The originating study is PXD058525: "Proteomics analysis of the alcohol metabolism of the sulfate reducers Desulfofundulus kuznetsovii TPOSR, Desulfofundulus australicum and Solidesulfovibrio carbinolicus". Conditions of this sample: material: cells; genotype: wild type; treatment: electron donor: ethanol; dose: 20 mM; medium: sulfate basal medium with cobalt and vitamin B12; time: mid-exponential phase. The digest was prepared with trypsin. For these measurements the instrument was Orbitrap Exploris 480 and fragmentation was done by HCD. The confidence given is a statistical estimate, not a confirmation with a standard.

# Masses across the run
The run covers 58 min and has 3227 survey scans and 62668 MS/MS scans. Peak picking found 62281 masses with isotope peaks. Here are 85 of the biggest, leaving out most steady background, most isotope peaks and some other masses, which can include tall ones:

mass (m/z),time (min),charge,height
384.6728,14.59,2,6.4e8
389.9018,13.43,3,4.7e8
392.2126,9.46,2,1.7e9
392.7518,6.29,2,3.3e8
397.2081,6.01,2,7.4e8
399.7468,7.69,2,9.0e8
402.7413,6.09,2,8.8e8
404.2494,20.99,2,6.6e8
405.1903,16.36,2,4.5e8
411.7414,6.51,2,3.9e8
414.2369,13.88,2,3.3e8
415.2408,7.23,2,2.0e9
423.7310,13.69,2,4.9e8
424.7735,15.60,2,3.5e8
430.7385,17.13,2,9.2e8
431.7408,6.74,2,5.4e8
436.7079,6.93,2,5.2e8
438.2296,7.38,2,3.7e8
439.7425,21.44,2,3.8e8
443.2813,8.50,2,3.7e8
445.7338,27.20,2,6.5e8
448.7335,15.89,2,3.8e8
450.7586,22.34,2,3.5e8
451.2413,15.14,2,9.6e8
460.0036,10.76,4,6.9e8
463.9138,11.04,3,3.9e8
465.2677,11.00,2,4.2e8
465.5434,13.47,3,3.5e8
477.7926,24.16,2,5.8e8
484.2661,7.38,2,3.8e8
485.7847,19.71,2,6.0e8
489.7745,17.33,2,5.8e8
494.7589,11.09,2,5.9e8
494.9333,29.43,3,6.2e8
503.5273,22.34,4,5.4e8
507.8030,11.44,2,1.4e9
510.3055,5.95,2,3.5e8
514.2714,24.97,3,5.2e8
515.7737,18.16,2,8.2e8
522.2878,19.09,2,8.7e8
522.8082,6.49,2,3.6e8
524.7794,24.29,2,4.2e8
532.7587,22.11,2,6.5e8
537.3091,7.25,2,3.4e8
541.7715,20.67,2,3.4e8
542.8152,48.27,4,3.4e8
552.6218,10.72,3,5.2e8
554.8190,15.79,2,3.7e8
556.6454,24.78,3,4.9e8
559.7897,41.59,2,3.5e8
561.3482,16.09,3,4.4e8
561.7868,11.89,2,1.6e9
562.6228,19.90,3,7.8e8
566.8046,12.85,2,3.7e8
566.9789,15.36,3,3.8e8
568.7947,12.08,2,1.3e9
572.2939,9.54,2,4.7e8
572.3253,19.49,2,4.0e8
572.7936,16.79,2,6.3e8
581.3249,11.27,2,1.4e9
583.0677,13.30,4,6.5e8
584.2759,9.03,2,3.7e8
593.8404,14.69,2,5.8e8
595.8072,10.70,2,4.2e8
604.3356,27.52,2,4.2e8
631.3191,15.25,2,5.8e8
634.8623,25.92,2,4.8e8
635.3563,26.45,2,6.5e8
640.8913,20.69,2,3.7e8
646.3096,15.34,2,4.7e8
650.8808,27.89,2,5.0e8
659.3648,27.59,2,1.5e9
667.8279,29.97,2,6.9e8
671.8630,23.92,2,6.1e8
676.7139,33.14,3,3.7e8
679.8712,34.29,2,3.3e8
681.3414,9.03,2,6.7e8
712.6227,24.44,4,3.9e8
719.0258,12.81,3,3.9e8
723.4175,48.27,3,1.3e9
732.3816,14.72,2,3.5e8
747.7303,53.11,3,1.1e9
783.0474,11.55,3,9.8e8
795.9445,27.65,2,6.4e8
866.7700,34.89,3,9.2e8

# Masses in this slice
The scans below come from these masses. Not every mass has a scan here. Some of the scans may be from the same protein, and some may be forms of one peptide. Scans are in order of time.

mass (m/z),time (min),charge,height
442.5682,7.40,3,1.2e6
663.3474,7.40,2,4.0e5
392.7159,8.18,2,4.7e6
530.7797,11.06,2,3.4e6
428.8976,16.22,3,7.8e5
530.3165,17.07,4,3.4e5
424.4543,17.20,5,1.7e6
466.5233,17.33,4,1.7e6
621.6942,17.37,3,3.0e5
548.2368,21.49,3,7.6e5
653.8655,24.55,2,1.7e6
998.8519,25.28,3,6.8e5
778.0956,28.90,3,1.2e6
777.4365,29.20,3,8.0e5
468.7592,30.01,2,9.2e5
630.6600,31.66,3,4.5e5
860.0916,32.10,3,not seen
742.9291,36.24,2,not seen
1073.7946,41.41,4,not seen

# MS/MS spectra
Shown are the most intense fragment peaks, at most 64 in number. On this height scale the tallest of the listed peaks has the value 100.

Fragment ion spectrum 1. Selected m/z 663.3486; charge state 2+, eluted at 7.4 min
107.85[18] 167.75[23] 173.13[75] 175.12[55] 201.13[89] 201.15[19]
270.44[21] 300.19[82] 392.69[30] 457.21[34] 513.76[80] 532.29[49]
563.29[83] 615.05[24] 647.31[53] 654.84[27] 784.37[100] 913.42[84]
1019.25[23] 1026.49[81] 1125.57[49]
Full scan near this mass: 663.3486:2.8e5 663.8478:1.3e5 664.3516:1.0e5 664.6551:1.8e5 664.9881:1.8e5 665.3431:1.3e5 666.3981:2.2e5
Assignments: 175.12 (y1 +R); 532.29 (y4 +KND); 647.31 (y5 +D); 784.37 (y6 +H); 392.69 (y6++); 913.42 (y7 +E); 457.21 (y7++); 1026.49 (y8 +L); 513.76 (y8++); 1125.57 (y9 +V); 563.29 (y9++); 201.13 (b2 +SI); 300.19 (b3 +V); 173.13 (a2); 654.84 (precursor-NH3++)
Candidate: SIVLEHDKNDR [99%]
From: Cytochrome C biosynthesis protein (C3Y92_19465, A0A4P6I5E7, Solidesulfovibrio carbinolicus)

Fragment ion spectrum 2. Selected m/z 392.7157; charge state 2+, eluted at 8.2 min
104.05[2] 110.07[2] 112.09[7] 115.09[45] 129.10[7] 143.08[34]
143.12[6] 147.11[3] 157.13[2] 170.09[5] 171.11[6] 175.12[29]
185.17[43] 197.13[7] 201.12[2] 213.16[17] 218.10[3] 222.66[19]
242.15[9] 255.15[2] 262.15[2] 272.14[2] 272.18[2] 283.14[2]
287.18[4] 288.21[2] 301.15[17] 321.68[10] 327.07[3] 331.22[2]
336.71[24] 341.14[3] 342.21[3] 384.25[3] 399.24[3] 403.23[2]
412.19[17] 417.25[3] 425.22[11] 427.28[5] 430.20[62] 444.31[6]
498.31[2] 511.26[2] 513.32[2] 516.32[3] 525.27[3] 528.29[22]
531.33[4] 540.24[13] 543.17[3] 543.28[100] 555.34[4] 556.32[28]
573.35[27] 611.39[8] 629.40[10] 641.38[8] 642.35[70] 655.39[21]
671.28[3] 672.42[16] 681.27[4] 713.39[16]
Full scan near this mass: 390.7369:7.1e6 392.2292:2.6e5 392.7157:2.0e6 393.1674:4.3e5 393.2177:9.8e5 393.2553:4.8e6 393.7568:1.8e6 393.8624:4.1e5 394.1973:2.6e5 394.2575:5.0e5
Assignments: none made
Candidate: not identified

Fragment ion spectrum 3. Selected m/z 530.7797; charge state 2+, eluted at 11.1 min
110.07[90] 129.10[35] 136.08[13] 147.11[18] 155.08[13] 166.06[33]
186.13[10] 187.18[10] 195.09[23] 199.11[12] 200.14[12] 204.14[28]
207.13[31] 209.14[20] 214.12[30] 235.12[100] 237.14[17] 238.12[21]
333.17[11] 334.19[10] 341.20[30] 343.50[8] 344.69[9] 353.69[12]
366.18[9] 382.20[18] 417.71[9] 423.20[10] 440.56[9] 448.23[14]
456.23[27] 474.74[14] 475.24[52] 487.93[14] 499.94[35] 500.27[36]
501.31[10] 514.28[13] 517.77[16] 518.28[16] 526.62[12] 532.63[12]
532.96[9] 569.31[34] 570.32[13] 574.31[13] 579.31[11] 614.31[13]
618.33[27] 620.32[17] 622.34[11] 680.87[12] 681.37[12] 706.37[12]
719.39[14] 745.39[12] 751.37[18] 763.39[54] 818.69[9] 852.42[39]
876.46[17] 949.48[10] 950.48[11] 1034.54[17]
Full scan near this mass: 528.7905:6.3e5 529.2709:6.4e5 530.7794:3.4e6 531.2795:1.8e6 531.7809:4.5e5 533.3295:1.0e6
Assignments: none made
Candidate: unidentified

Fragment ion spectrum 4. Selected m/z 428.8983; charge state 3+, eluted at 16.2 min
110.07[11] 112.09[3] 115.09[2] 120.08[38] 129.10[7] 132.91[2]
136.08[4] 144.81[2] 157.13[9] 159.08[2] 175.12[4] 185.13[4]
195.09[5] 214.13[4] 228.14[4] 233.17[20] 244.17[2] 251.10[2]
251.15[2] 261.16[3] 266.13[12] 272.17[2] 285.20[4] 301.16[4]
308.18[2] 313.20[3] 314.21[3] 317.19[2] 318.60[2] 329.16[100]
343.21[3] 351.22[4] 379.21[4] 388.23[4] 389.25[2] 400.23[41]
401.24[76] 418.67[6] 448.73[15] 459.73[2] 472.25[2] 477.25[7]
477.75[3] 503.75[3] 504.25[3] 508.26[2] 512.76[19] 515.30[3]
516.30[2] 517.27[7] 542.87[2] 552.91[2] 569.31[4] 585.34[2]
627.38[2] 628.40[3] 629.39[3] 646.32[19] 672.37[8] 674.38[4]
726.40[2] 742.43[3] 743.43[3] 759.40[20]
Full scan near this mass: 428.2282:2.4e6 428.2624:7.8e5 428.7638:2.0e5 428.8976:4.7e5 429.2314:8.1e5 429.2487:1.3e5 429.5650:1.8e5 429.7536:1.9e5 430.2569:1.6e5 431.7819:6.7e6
Assignments: 175.12 (y1 +R); 317.19 (y3 +AA); 388.23 (y4 +A); 517.27 (y5 +E); 646.32 (y6 +E); 759.40 (y7 +L); 448.73 (y8++ +H); 512.76 (y10++ +AG); 569.31 (y11++ +I); 261.16 (b2 +FI); 503.75 (y10-H2O++); 504.25 (y10-NH3++); 233.17 (a2); 266.13 (AGH internal); 308.18 (GHL internal); 379.21 (IAGH internal); 110.07 (H immonium); 112.09 (R-NH3 immonium); 120.08 (F immonium)
Candidate: FIAGHLEEAAAR [99%]
From: Carrier domain-containing protein (C3Y92_20520, A0A4P6HVV5, Solidesulfovibrio carbinolicus)

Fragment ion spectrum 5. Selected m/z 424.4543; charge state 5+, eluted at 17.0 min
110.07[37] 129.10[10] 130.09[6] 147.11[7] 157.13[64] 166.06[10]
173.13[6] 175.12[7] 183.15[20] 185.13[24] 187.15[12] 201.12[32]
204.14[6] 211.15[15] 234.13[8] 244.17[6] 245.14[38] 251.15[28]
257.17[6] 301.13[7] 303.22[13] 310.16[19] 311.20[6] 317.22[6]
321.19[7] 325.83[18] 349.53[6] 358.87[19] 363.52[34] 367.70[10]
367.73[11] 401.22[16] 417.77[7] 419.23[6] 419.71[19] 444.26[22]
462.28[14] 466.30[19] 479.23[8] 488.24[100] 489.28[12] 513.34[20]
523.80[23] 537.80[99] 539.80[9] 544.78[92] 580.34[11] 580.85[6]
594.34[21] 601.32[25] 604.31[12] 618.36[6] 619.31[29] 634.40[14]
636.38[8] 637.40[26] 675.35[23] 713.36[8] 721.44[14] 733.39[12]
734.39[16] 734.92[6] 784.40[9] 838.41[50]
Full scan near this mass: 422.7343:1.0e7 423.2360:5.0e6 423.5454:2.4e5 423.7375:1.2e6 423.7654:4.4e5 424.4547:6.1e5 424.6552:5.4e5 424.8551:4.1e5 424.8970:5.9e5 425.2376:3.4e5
Assignments: 147.11 (y1 +K); 204.14 (y2 +G); 317.22 (y3 +L); 513.34 (y5 +PV); 257.17 (y5++); 721.44 (y7 +AH); 417.77 (y8++ +L); 466.30 (y9++ +P); 311.20 (y9+++); 537.80 (b9++); 358.87 (b9+++); 594.34 (b10++ +L); 734.92 (b13++ +PLA); 129.10 (y1-H2O); 130.09 (y1-NH3); 110.07 (H immonium)
Candidate: VRLEHRPGELPLAHPVLGK [99%]
From: Molybdopterin molybdenumtransferase (C3Y92_15510, A0A4P6HT03, Solidesulfovibrio carbinolicus)
Likely also present: RLSSPDGVAMIK, 3+, precursor 425.24. Ions: 444.26 (b4); 462.28 (y4); 618.36 (y6); 713.36 (b7); 733.39 (y7)

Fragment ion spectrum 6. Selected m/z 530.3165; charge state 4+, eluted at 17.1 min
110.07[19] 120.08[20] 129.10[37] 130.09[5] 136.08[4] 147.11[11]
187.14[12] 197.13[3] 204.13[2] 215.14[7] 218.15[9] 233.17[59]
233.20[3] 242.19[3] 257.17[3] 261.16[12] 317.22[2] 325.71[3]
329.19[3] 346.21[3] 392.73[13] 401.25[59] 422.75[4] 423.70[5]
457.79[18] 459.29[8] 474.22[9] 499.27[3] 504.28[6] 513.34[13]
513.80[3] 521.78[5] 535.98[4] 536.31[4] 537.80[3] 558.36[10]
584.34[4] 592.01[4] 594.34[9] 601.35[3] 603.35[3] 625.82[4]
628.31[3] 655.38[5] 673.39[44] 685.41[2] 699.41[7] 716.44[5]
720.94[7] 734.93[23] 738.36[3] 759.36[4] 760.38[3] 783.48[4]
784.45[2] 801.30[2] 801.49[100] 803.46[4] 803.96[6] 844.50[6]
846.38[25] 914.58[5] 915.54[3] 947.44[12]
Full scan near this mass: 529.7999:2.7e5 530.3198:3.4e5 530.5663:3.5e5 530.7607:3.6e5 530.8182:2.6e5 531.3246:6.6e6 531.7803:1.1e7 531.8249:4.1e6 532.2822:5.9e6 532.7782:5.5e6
The same neutral mass as scan 5, in a different charge state and at about the same time. Recurring here: scan 5's b9++, b10++, b13++, y1, y2, y3, y5 and y5++.
Assignments: 147.11 (y1 +K); 204.13 (y2 +G); 317.22 (y3 +L); 513.34 (y5 +PV); 257.17 (y5++); 325.71 (y6++ +H); 537.80 (b9++); 594.34 (b10++ +L); 699.41 (b12++ +PL); 734.93 (b13++ +A); 803.46 (b14++ +H); 535.98 (b14+++); 601.35 (b16+++ +PV); 129.10 (y1-H2O); 130.09 (y1-NH3); 655.38 (y13-H2O++); 120.08 (b2-NH3++); 110.07 (H immonium); 536.31 (b14+++ isotope); 803.96 (b14++ isotope)
Candidate: VRLEHRPGELPLAHPVLGK [90%]
From: Molybdopterin molybdenumtransferase (C3Y92_15510, A0A4P6HT03, Solidesulfovibrio carbinolicus)

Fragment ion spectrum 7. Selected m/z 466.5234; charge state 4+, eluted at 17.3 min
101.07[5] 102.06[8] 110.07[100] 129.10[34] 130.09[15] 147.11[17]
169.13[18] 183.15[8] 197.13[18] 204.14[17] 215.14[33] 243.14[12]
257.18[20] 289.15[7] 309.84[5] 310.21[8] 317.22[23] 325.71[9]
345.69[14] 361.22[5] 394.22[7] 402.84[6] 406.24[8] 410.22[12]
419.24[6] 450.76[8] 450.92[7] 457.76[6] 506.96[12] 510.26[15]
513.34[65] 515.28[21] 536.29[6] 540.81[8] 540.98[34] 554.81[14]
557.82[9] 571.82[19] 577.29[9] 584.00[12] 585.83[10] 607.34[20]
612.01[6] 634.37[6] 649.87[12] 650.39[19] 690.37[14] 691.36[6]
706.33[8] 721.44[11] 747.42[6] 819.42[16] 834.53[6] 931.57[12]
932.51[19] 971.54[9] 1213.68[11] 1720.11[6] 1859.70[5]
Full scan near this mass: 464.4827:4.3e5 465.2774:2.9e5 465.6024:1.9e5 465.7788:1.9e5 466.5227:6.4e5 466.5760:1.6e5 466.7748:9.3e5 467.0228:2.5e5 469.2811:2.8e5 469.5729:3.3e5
Compared with scan 5, the neutral mass is about 255.17 Da lighter. Shared peaks include scan 5's y1, y2, y3, y5, y5++ and y7. Shifted by that mass, divided by the ion's charge: that scan's b9++ to 410.22 (b7++ here), b13++ to 607.34 (b11++ here).
Assignments: 147.11 (y1 +K); 204.14 (y2 +G); 317.22 (y3 +L); 513.34 (y5 +PV); 257.18 (y5++); 325.71 (y6++ +H); 721.44 (y7 +A); 361.22 (y7++); 834.53 (y8 +L); 931.57 (y9 +P); 540.98 (y15+++); 584.00 (y16+++ +E); 243.14 (b2 +LE); 536.29 (b4 +HR); 690.37 (b6 +PG); 345.69 (b6++); 819.42 (b7 +E); 410.22 (b7++); 932.51 (b8 +L); 515.28 (b9++ +P); 571.82 (b10++ +L); 1213.68 (b11 +A); 607.34 (b11++); 450.92 (b12+++ +H); 129.10 (y1-H2O); 130.09 (y1-NH3); 215.14 (a2); 169.13 (PV-CO internal); 197.13 (PV internal); 310.21 (PVL internal); 419.24 (PLAH internal); 102.06 (E immonium); 110.07 (H immonium)
Candidate: LEHRPGELPLAHPVLGK [99%]
From: Molybdopterin molybdenumtransferase (C3Y92_15510, A0A4P6HT03, Solidesulfovibrio carbinolicus)

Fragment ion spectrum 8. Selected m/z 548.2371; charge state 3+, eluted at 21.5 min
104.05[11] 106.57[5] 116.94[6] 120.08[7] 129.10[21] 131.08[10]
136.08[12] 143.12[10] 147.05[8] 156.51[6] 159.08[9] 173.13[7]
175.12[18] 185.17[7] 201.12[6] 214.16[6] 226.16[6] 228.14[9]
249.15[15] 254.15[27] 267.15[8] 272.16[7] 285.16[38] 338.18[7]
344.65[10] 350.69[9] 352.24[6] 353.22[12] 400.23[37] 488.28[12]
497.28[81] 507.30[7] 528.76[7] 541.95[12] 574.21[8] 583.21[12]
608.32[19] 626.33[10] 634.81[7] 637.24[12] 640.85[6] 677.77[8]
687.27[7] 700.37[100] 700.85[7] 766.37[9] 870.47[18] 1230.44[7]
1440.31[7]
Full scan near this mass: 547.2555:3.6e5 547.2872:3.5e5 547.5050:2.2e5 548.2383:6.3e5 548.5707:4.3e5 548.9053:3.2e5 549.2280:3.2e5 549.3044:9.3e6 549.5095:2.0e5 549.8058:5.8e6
Assignments: none made
Candidate: no reliable match

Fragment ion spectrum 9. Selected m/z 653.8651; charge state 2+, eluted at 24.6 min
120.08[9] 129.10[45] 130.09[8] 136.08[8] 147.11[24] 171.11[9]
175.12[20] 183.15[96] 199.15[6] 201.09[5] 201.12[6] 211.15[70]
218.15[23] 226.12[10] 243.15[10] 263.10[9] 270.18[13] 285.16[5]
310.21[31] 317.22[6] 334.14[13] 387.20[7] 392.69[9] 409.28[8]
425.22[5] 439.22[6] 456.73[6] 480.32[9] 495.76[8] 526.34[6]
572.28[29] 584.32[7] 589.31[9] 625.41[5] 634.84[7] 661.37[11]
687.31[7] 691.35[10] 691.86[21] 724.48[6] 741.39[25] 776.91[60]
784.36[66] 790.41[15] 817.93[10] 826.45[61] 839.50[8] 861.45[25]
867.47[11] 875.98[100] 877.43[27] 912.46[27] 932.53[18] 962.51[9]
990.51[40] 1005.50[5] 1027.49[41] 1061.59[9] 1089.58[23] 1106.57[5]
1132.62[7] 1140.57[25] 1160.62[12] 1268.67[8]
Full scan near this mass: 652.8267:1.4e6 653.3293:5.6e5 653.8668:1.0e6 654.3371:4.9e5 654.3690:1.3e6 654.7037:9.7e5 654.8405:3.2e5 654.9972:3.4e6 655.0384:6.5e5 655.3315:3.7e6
Assignments: 147.11 (y1 +K); 218.15 (y2 +A); 317.22 (y3 +V); 691.35 (b5); 877.43 (b6 +W); 439.22 (b6++); 990.51 (b7 +L); 495.76 (b7++); 1089.58 (b8 +V); 1160.62 (b9 +A); 129.10 (y1-H2O); 130.09 (y1-NH3); 201.12 (y2-NH3); 962.51 (a7); 1061.59 (a8); 1132.62 (a9); 136.08 (Y immonium)
Candidate: LREEYWLVAK [98%]
From: Pilus assembly protein PilZ (C3Y92_00030, A0A4P6HG45, Solidesulfovibrio carbinolicus)
Likely also present: FDALAETAAATAR, 2+, precursor 654.34. Ions: 175.12 (y1); 263.10 (b2); 334.14 (b3); 661.37 (y7); 790.41 (y8); 861.45 (y9)

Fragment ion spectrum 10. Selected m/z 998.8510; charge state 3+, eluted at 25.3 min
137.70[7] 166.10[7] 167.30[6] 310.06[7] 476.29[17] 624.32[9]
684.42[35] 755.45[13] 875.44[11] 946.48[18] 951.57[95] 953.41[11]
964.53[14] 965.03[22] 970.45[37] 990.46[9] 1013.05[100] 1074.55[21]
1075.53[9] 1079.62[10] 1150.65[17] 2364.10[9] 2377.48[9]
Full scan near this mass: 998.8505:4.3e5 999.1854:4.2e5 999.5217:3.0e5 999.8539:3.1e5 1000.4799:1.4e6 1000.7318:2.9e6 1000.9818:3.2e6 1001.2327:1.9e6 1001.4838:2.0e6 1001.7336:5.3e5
Assignments: 684.42 (y6); 755.45 (y7 +A); 951.57 (y9 +PV); 476.29 (y9++); 1079.62 (y10 +Q); 1150.65 (y11 +A); 964.53 (y18++); 1013.05 (y19++ +P); 970.45 (b10); 953.41 (b10-NH3); 624.32 (PAAQQQ internal); 965.03 (y18++ isotope)
Candidate: GSAPAAQQQMPPPQAQQQAQPVAPALLDR [90%]
From: Cytochrome C biosynthesis protein (C3Y92_19465, A0A4P6I5E7, Solidesulfovibrio carbinolicus)

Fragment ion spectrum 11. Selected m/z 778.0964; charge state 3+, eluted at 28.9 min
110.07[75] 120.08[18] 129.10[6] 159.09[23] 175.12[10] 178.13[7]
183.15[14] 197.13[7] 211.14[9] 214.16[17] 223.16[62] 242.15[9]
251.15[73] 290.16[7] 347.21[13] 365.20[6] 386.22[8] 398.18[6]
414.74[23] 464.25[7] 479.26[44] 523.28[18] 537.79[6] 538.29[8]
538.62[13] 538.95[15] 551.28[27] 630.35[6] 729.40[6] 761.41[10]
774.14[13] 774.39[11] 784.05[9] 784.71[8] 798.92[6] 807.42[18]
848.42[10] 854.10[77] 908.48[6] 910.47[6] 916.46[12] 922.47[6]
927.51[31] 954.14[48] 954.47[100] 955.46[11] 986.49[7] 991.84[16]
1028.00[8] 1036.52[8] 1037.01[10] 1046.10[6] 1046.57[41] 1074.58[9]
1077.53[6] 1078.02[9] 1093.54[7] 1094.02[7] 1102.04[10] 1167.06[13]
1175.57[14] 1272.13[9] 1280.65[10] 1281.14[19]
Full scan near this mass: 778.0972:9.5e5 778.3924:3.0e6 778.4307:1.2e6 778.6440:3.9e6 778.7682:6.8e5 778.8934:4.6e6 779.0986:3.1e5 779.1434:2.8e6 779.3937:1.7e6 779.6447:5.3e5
Assignments: 175.12 (y1 +R); 729.40 (y7); 365.20 (y7++); 927.51 (y9 +PT); 464.25 (y9++); 242.15 (b2 +QL); 1074.58 (b10); 537.79 (b10++); 910.47 (y9-NH3); 986.49 (b9-NH3); 214.16 (a2); 120.08 (F immonium); 538.29 (b10++ isotope)
Candidate: QLPDRPPQAALAFPTALNGAQR [60%]
From: Pilus assembly protein PilZ (C3Y92_00030, A0A4P6HG45, Solidesulfovibrio carbinolicus), if the peptide is right

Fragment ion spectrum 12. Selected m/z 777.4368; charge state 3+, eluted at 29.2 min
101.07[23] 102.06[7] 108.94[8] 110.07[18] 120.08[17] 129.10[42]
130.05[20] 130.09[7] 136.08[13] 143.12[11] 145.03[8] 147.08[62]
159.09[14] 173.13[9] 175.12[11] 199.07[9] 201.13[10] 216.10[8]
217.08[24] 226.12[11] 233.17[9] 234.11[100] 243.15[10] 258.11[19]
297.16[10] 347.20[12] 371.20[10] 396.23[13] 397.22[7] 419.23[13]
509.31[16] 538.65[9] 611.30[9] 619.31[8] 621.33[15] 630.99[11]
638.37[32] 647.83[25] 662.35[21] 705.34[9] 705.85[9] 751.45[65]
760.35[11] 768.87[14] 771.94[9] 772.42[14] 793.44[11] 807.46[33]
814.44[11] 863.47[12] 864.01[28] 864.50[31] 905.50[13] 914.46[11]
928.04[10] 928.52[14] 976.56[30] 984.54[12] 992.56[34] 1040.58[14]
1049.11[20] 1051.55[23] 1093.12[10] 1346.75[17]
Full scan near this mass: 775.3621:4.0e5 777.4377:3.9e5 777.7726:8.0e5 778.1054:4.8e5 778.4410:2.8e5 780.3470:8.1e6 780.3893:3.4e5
Assignments: 147.08 (y1 +Q); 234.11 (y2 +S); 347.20 (y3 +L); 243.15 (b2 +KN); 638.37 (b6); 751.45 (b7 +L); 771.94 (b15++); 807.46 (b16++ +A); 864.01 (b17++ +I); 928.04 (b18++ +Q); 992.56 (b19++ +E); 1049.11 (b20++ +L); 130.05 (y1-NH3); 216.10 (y2-H2O); 217.08 (y2-NH3); 226.12 (b2-NH3); 621.33 (b6-NH3); 1040.58 (b20-NH3++); 173.13 (LS-CO internal); 201.13 (LS internal); 258.11 (QE internal); 297.16 (PQA internal); 371.20 (IQE internal); 396.23 (PQAV internal); 397.22 (PGNK internal); 509.31 (PQAVL internal); 101.07 (Q immonium); 102.06 (E immonium)
Candidate: KNPQAVLPGNKPVAQAIQELSQ [90%]
From: Cytochrome C biosynthesis protein (C3Y92_19465, A0A4P6I5E7, Solidesulfovibrio carbinolicus)

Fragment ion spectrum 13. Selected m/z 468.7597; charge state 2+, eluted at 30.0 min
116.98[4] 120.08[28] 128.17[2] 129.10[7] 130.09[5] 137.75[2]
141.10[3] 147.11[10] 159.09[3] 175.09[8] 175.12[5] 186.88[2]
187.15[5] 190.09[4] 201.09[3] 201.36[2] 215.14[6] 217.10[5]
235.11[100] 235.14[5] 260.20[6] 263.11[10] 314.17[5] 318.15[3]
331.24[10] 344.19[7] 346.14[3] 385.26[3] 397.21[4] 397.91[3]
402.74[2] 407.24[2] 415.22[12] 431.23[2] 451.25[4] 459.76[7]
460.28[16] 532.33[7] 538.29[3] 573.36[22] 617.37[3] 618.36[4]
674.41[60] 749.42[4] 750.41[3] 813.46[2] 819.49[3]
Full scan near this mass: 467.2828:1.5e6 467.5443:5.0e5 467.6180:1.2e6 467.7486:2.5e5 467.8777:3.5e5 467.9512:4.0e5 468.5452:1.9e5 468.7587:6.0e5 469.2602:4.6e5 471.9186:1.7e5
Assignments: 147.11 (y1 +K); 260.20 (y2 +L); 331.24 (y3 +A); 460.28 (y4 +E); 573.36 (y5 +L); 674.41 (y6 +T); 263.11 (b2 +DF); 129.10 (y1-H2O); 130.09 (y1-NH3); 346.14 (b3-H2O); 235.11 (a2); 459.76 (precursor-H2O++); 187.15 (TL-CO internal); 201.09 (EA internal); 215.14 (TL internal); 314.17 (LEA internal); 344.19 (TLE internal); 415.22 (TLEA internal); 120.08 (F immonium)
Candidate: DFTLEALK [99%]
From: Molybdopterin molybdenumtransferase (C3Y92_15510, A0A4P6HT03, Solidesulfovibrio carbinolicus)

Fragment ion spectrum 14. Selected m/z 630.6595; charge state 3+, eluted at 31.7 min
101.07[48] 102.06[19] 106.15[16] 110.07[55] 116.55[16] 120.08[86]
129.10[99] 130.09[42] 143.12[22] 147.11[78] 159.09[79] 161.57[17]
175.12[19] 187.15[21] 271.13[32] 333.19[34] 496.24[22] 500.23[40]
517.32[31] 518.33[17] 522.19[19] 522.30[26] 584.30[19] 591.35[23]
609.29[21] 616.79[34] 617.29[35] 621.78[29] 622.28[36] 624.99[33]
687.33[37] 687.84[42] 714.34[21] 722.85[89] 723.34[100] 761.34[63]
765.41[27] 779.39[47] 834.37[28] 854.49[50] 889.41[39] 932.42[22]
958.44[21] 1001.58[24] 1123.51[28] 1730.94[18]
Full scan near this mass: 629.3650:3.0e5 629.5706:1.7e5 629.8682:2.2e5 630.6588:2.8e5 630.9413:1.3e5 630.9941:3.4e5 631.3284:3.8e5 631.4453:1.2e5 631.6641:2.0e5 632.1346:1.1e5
Assignments: 147.11 (y1 +K); 333.19 (y2 +W); 517.32 (y4 +AL); 854.49 (y7 +SHI); 500.23 (b4); 761.34 (b6 +FN); 889.41 (b7 +Q); 1123.51 (b9 +FS); 687.33 (b11++ +HI); 722.85 (b12++ +A); 779.39 (b13++ +L); 129.10 (y1-H2O); 130.09 (y1-NH3); 271.13 (b2-NH3); 621.78 (b10-H2O++); 622.28 (b10-NH3++); 714.34 (b12-NH3++); 624.99 (precursor-NH3+++); 101.07 (Q immonium); 110.07 (H immonium); 120.08 (F immonium); 159.09 (W immonium); 687.84 (b11++ isotope); 723.34 (b12++ isotope)
Candidate: MRPDFNQFSHIALWK [99%]
From: Pilus assembly protein PilZ (C3Y92_00030, A0A4P6HG45, Solidesulfovibrio carbinolicus)

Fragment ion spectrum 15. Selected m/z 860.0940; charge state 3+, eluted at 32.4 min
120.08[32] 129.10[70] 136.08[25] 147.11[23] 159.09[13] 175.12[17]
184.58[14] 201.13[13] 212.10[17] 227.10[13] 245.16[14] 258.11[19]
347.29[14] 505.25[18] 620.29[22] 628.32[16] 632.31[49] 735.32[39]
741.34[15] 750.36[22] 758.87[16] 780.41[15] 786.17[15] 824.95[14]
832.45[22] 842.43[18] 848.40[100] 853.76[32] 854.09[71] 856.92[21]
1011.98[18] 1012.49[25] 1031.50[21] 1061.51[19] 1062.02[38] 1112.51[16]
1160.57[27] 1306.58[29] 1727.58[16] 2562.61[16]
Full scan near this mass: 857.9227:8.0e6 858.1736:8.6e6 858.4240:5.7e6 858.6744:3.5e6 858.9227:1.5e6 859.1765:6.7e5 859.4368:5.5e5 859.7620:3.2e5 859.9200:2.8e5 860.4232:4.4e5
Assignments: 175.12 (y1 +R); 505.25 (y4 +MAQ); 620.29 (y5 +D); 735.32 (y6 +D); 848.40 (y7 +I); 1061.51 (y9 +NV); 1160.57 (y20++); 258.11 (b2 +QE); 1031.50 (b9); 758.87 (b13++); 741.34 (b7-NH3); 628.32 (b11-NH3++); 750.36 (b13-NH3++); 856.92 (b15-NH3++); 853.76 (precursor-H2O+++); 854.09 (precursor-NH3+++); 159.09 (W immonium)
Candidate: QESGKVEWSKIEDNVIDDMAQR via the M+1 peak [90%]
From: Pilus assembly protein PilZ (C3Y92_00030, A0A4P6HG45, Solidesulfovibrio carbinolicus)

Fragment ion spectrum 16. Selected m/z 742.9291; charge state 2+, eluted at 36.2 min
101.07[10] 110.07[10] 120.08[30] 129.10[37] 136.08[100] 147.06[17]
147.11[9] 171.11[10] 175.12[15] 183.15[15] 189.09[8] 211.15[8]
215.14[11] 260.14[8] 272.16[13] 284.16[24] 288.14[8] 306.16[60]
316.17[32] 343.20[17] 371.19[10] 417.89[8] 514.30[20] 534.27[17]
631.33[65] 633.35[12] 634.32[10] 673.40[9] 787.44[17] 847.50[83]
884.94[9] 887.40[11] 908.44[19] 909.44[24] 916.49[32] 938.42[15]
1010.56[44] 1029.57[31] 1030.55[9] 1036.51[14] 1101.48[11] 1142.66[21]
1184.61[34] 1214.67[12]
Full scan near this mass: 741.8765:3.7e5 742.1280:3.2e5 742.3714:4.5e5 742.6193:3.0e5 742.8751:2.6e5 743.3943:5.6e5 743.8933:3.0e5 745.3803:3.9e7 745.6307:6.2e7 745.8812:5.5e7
Assignments: 175.12 (y1 +R); 673.40 (y7); 787.44 (y8 +N); 916.49 (y9 +E); 1029.57 (y10 +I); 1142.66 (y11 +L); 272.16 (b3 +TGL); 343.20 (b4 +A)
Candidate: TGLALIENISAGGLR [99%]
From: Pilus assembly protein PilZ (C3Y92_00030, A0A4P6HG45, Solidesulfovibrio carbinolicus)

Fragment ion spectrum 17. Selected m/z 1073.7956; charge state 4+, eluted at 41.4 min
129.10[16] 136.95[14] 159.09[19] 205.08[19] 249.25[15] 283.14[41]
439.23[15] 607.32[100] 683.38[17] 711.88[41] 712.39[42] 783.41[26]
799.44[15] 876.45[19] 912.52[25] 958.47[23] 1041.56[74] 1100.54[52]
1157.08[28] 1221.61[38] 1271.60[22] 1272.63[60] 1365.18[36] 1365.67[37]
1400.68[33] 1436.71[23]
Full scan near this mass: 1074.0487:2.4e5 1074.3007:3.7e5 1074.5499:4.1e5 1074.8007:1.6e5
Assignments: 607.32 (y5); 1271.60 (y22++); 799.44 (b7); 912.52 (b8 +L); 1041.56 (b9 +E); 711.88 (b13++); 129.10 (y1-H2O); 283.14 (PAN internal); 159.09 (W immonium); 712.39 (b13++ isotope)
Candidate: ALEKQTQLEPANVAAWTELGNLYFDTDQPEKAIPAYEK [60%]
From: Cytochrome C biosynthesis protein (C3Y92_19465, A0A4P6I5E7, Solidesulfovibrio carbinolicus), if the peptide is right

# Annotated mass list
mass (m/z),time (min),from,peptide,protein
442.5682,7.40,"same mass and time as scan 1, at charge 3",SIVLEHDKNDR,Cytochrome C biosynthesis protein (A0A4P6I5E7)
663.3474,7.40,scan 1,SIVLEHDKNDR,Cytochrome C biosynthesis protein (A0A4P6I5E7)
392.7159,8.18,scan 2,unknown,-
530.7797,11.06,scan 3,unknown,-
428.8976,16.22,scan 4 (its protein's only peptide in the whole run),FIAGHLEEAAAR,Carrier domain-containing protein (A0A4P6HVV5) (rests on one peptide)
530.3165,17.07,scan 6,VRLEHRPGELPLAHPVLGK,Molybdopterin molybdenumtransferase (A0A4P6HT03)
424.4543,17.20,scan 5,VRLEHRPGELPLAHPVLGK,Molybdopterin molybdenumtransferase (A0A4P6HT03)
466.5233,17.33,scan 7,LEHRPGELPLAHPVLGK,Molybdopterin molybdenumtransferase (A0A4P6HT03)
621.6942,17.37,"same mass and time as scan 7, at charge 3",LEHRPGELPLAHPVLGK,Molybdopterin molybdenumtransferase (A0A4P6HT03)
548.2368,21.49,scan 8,unknown,-
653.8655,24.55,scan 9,LREEYWLVAK,Pilus assembly protein PilZ (A0A4P6HG45)
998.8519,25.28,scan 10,GSAPAAQQQMPPPQAQQQAQPVAPALLDR,Cytochrome C biosynthesis protein (A0A4P6I5E7)
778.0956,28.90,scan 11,QLPDRPPQAALAFPTALNGAQR (uncertain),"Pilus assembly protein PilZ (A0A4P6HG45), if the peptide is right"
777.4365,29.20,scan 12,KNPQAVLPGNKPVAQAIQELSQ,Cytochrome C biosynthesis protein (A0A4P6I5E7)
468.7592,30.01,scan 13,DFTLEALK,Molybdopterin molybdenumtransferase (A0A4P6HT03)
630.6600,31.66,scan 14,MRPDFNQFSHIALWK,Pilus assembly protein PilZ (A0A4P6HG45)
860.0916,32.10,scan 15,QESGKVEWSKIEDNVIDDMAQR via the M+1 peak,Pilus assembly protein PilZ (A0A4P6HG45)
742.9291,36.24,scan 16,TGLALIENISAGGLR,Pilus assembly protein PilZ (A0A4P6HG45)
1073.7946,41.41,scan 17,ALEKQTQLEPANVAAWTELGNLYFDTDQPEKAIPAYEK (uncertain),"Cytochrome C biosynthesis protein (A0A4P6I5E7), if the peptide is right"

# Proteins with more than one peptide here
- Scans 1, 10 and 12: 3 peptides of Cytochrome C biosynthesis protein (C3Y92_19465, A0A4P6I5E7, Solidesulfovibrio carbinolicus). These scans cover residues 44-72, 162-172 and 185-206 of its 206 residues. Scan 17 may belong here too.
- Scans 5, 6, 7 and 13: 3 peptides of Molybdopterin molybdenumtransferase (C3Y92_15510, A0A4P6HT03, Solidesulfovibrio carbinolicus). These scans cover residues 264-271 and 359-377 of its 411 residues.
- Scans 9, 14, 15 and 16: 4 peptides of Pilus assembly protein PilZ (C3Y92_00030, A0A4P6HG45, Solidesulfovibrio carbinolicus). These scans cover residues 137-151, 172-186, 220-229 and 255-276 of its 291 residues. Scan 11 may belong here too.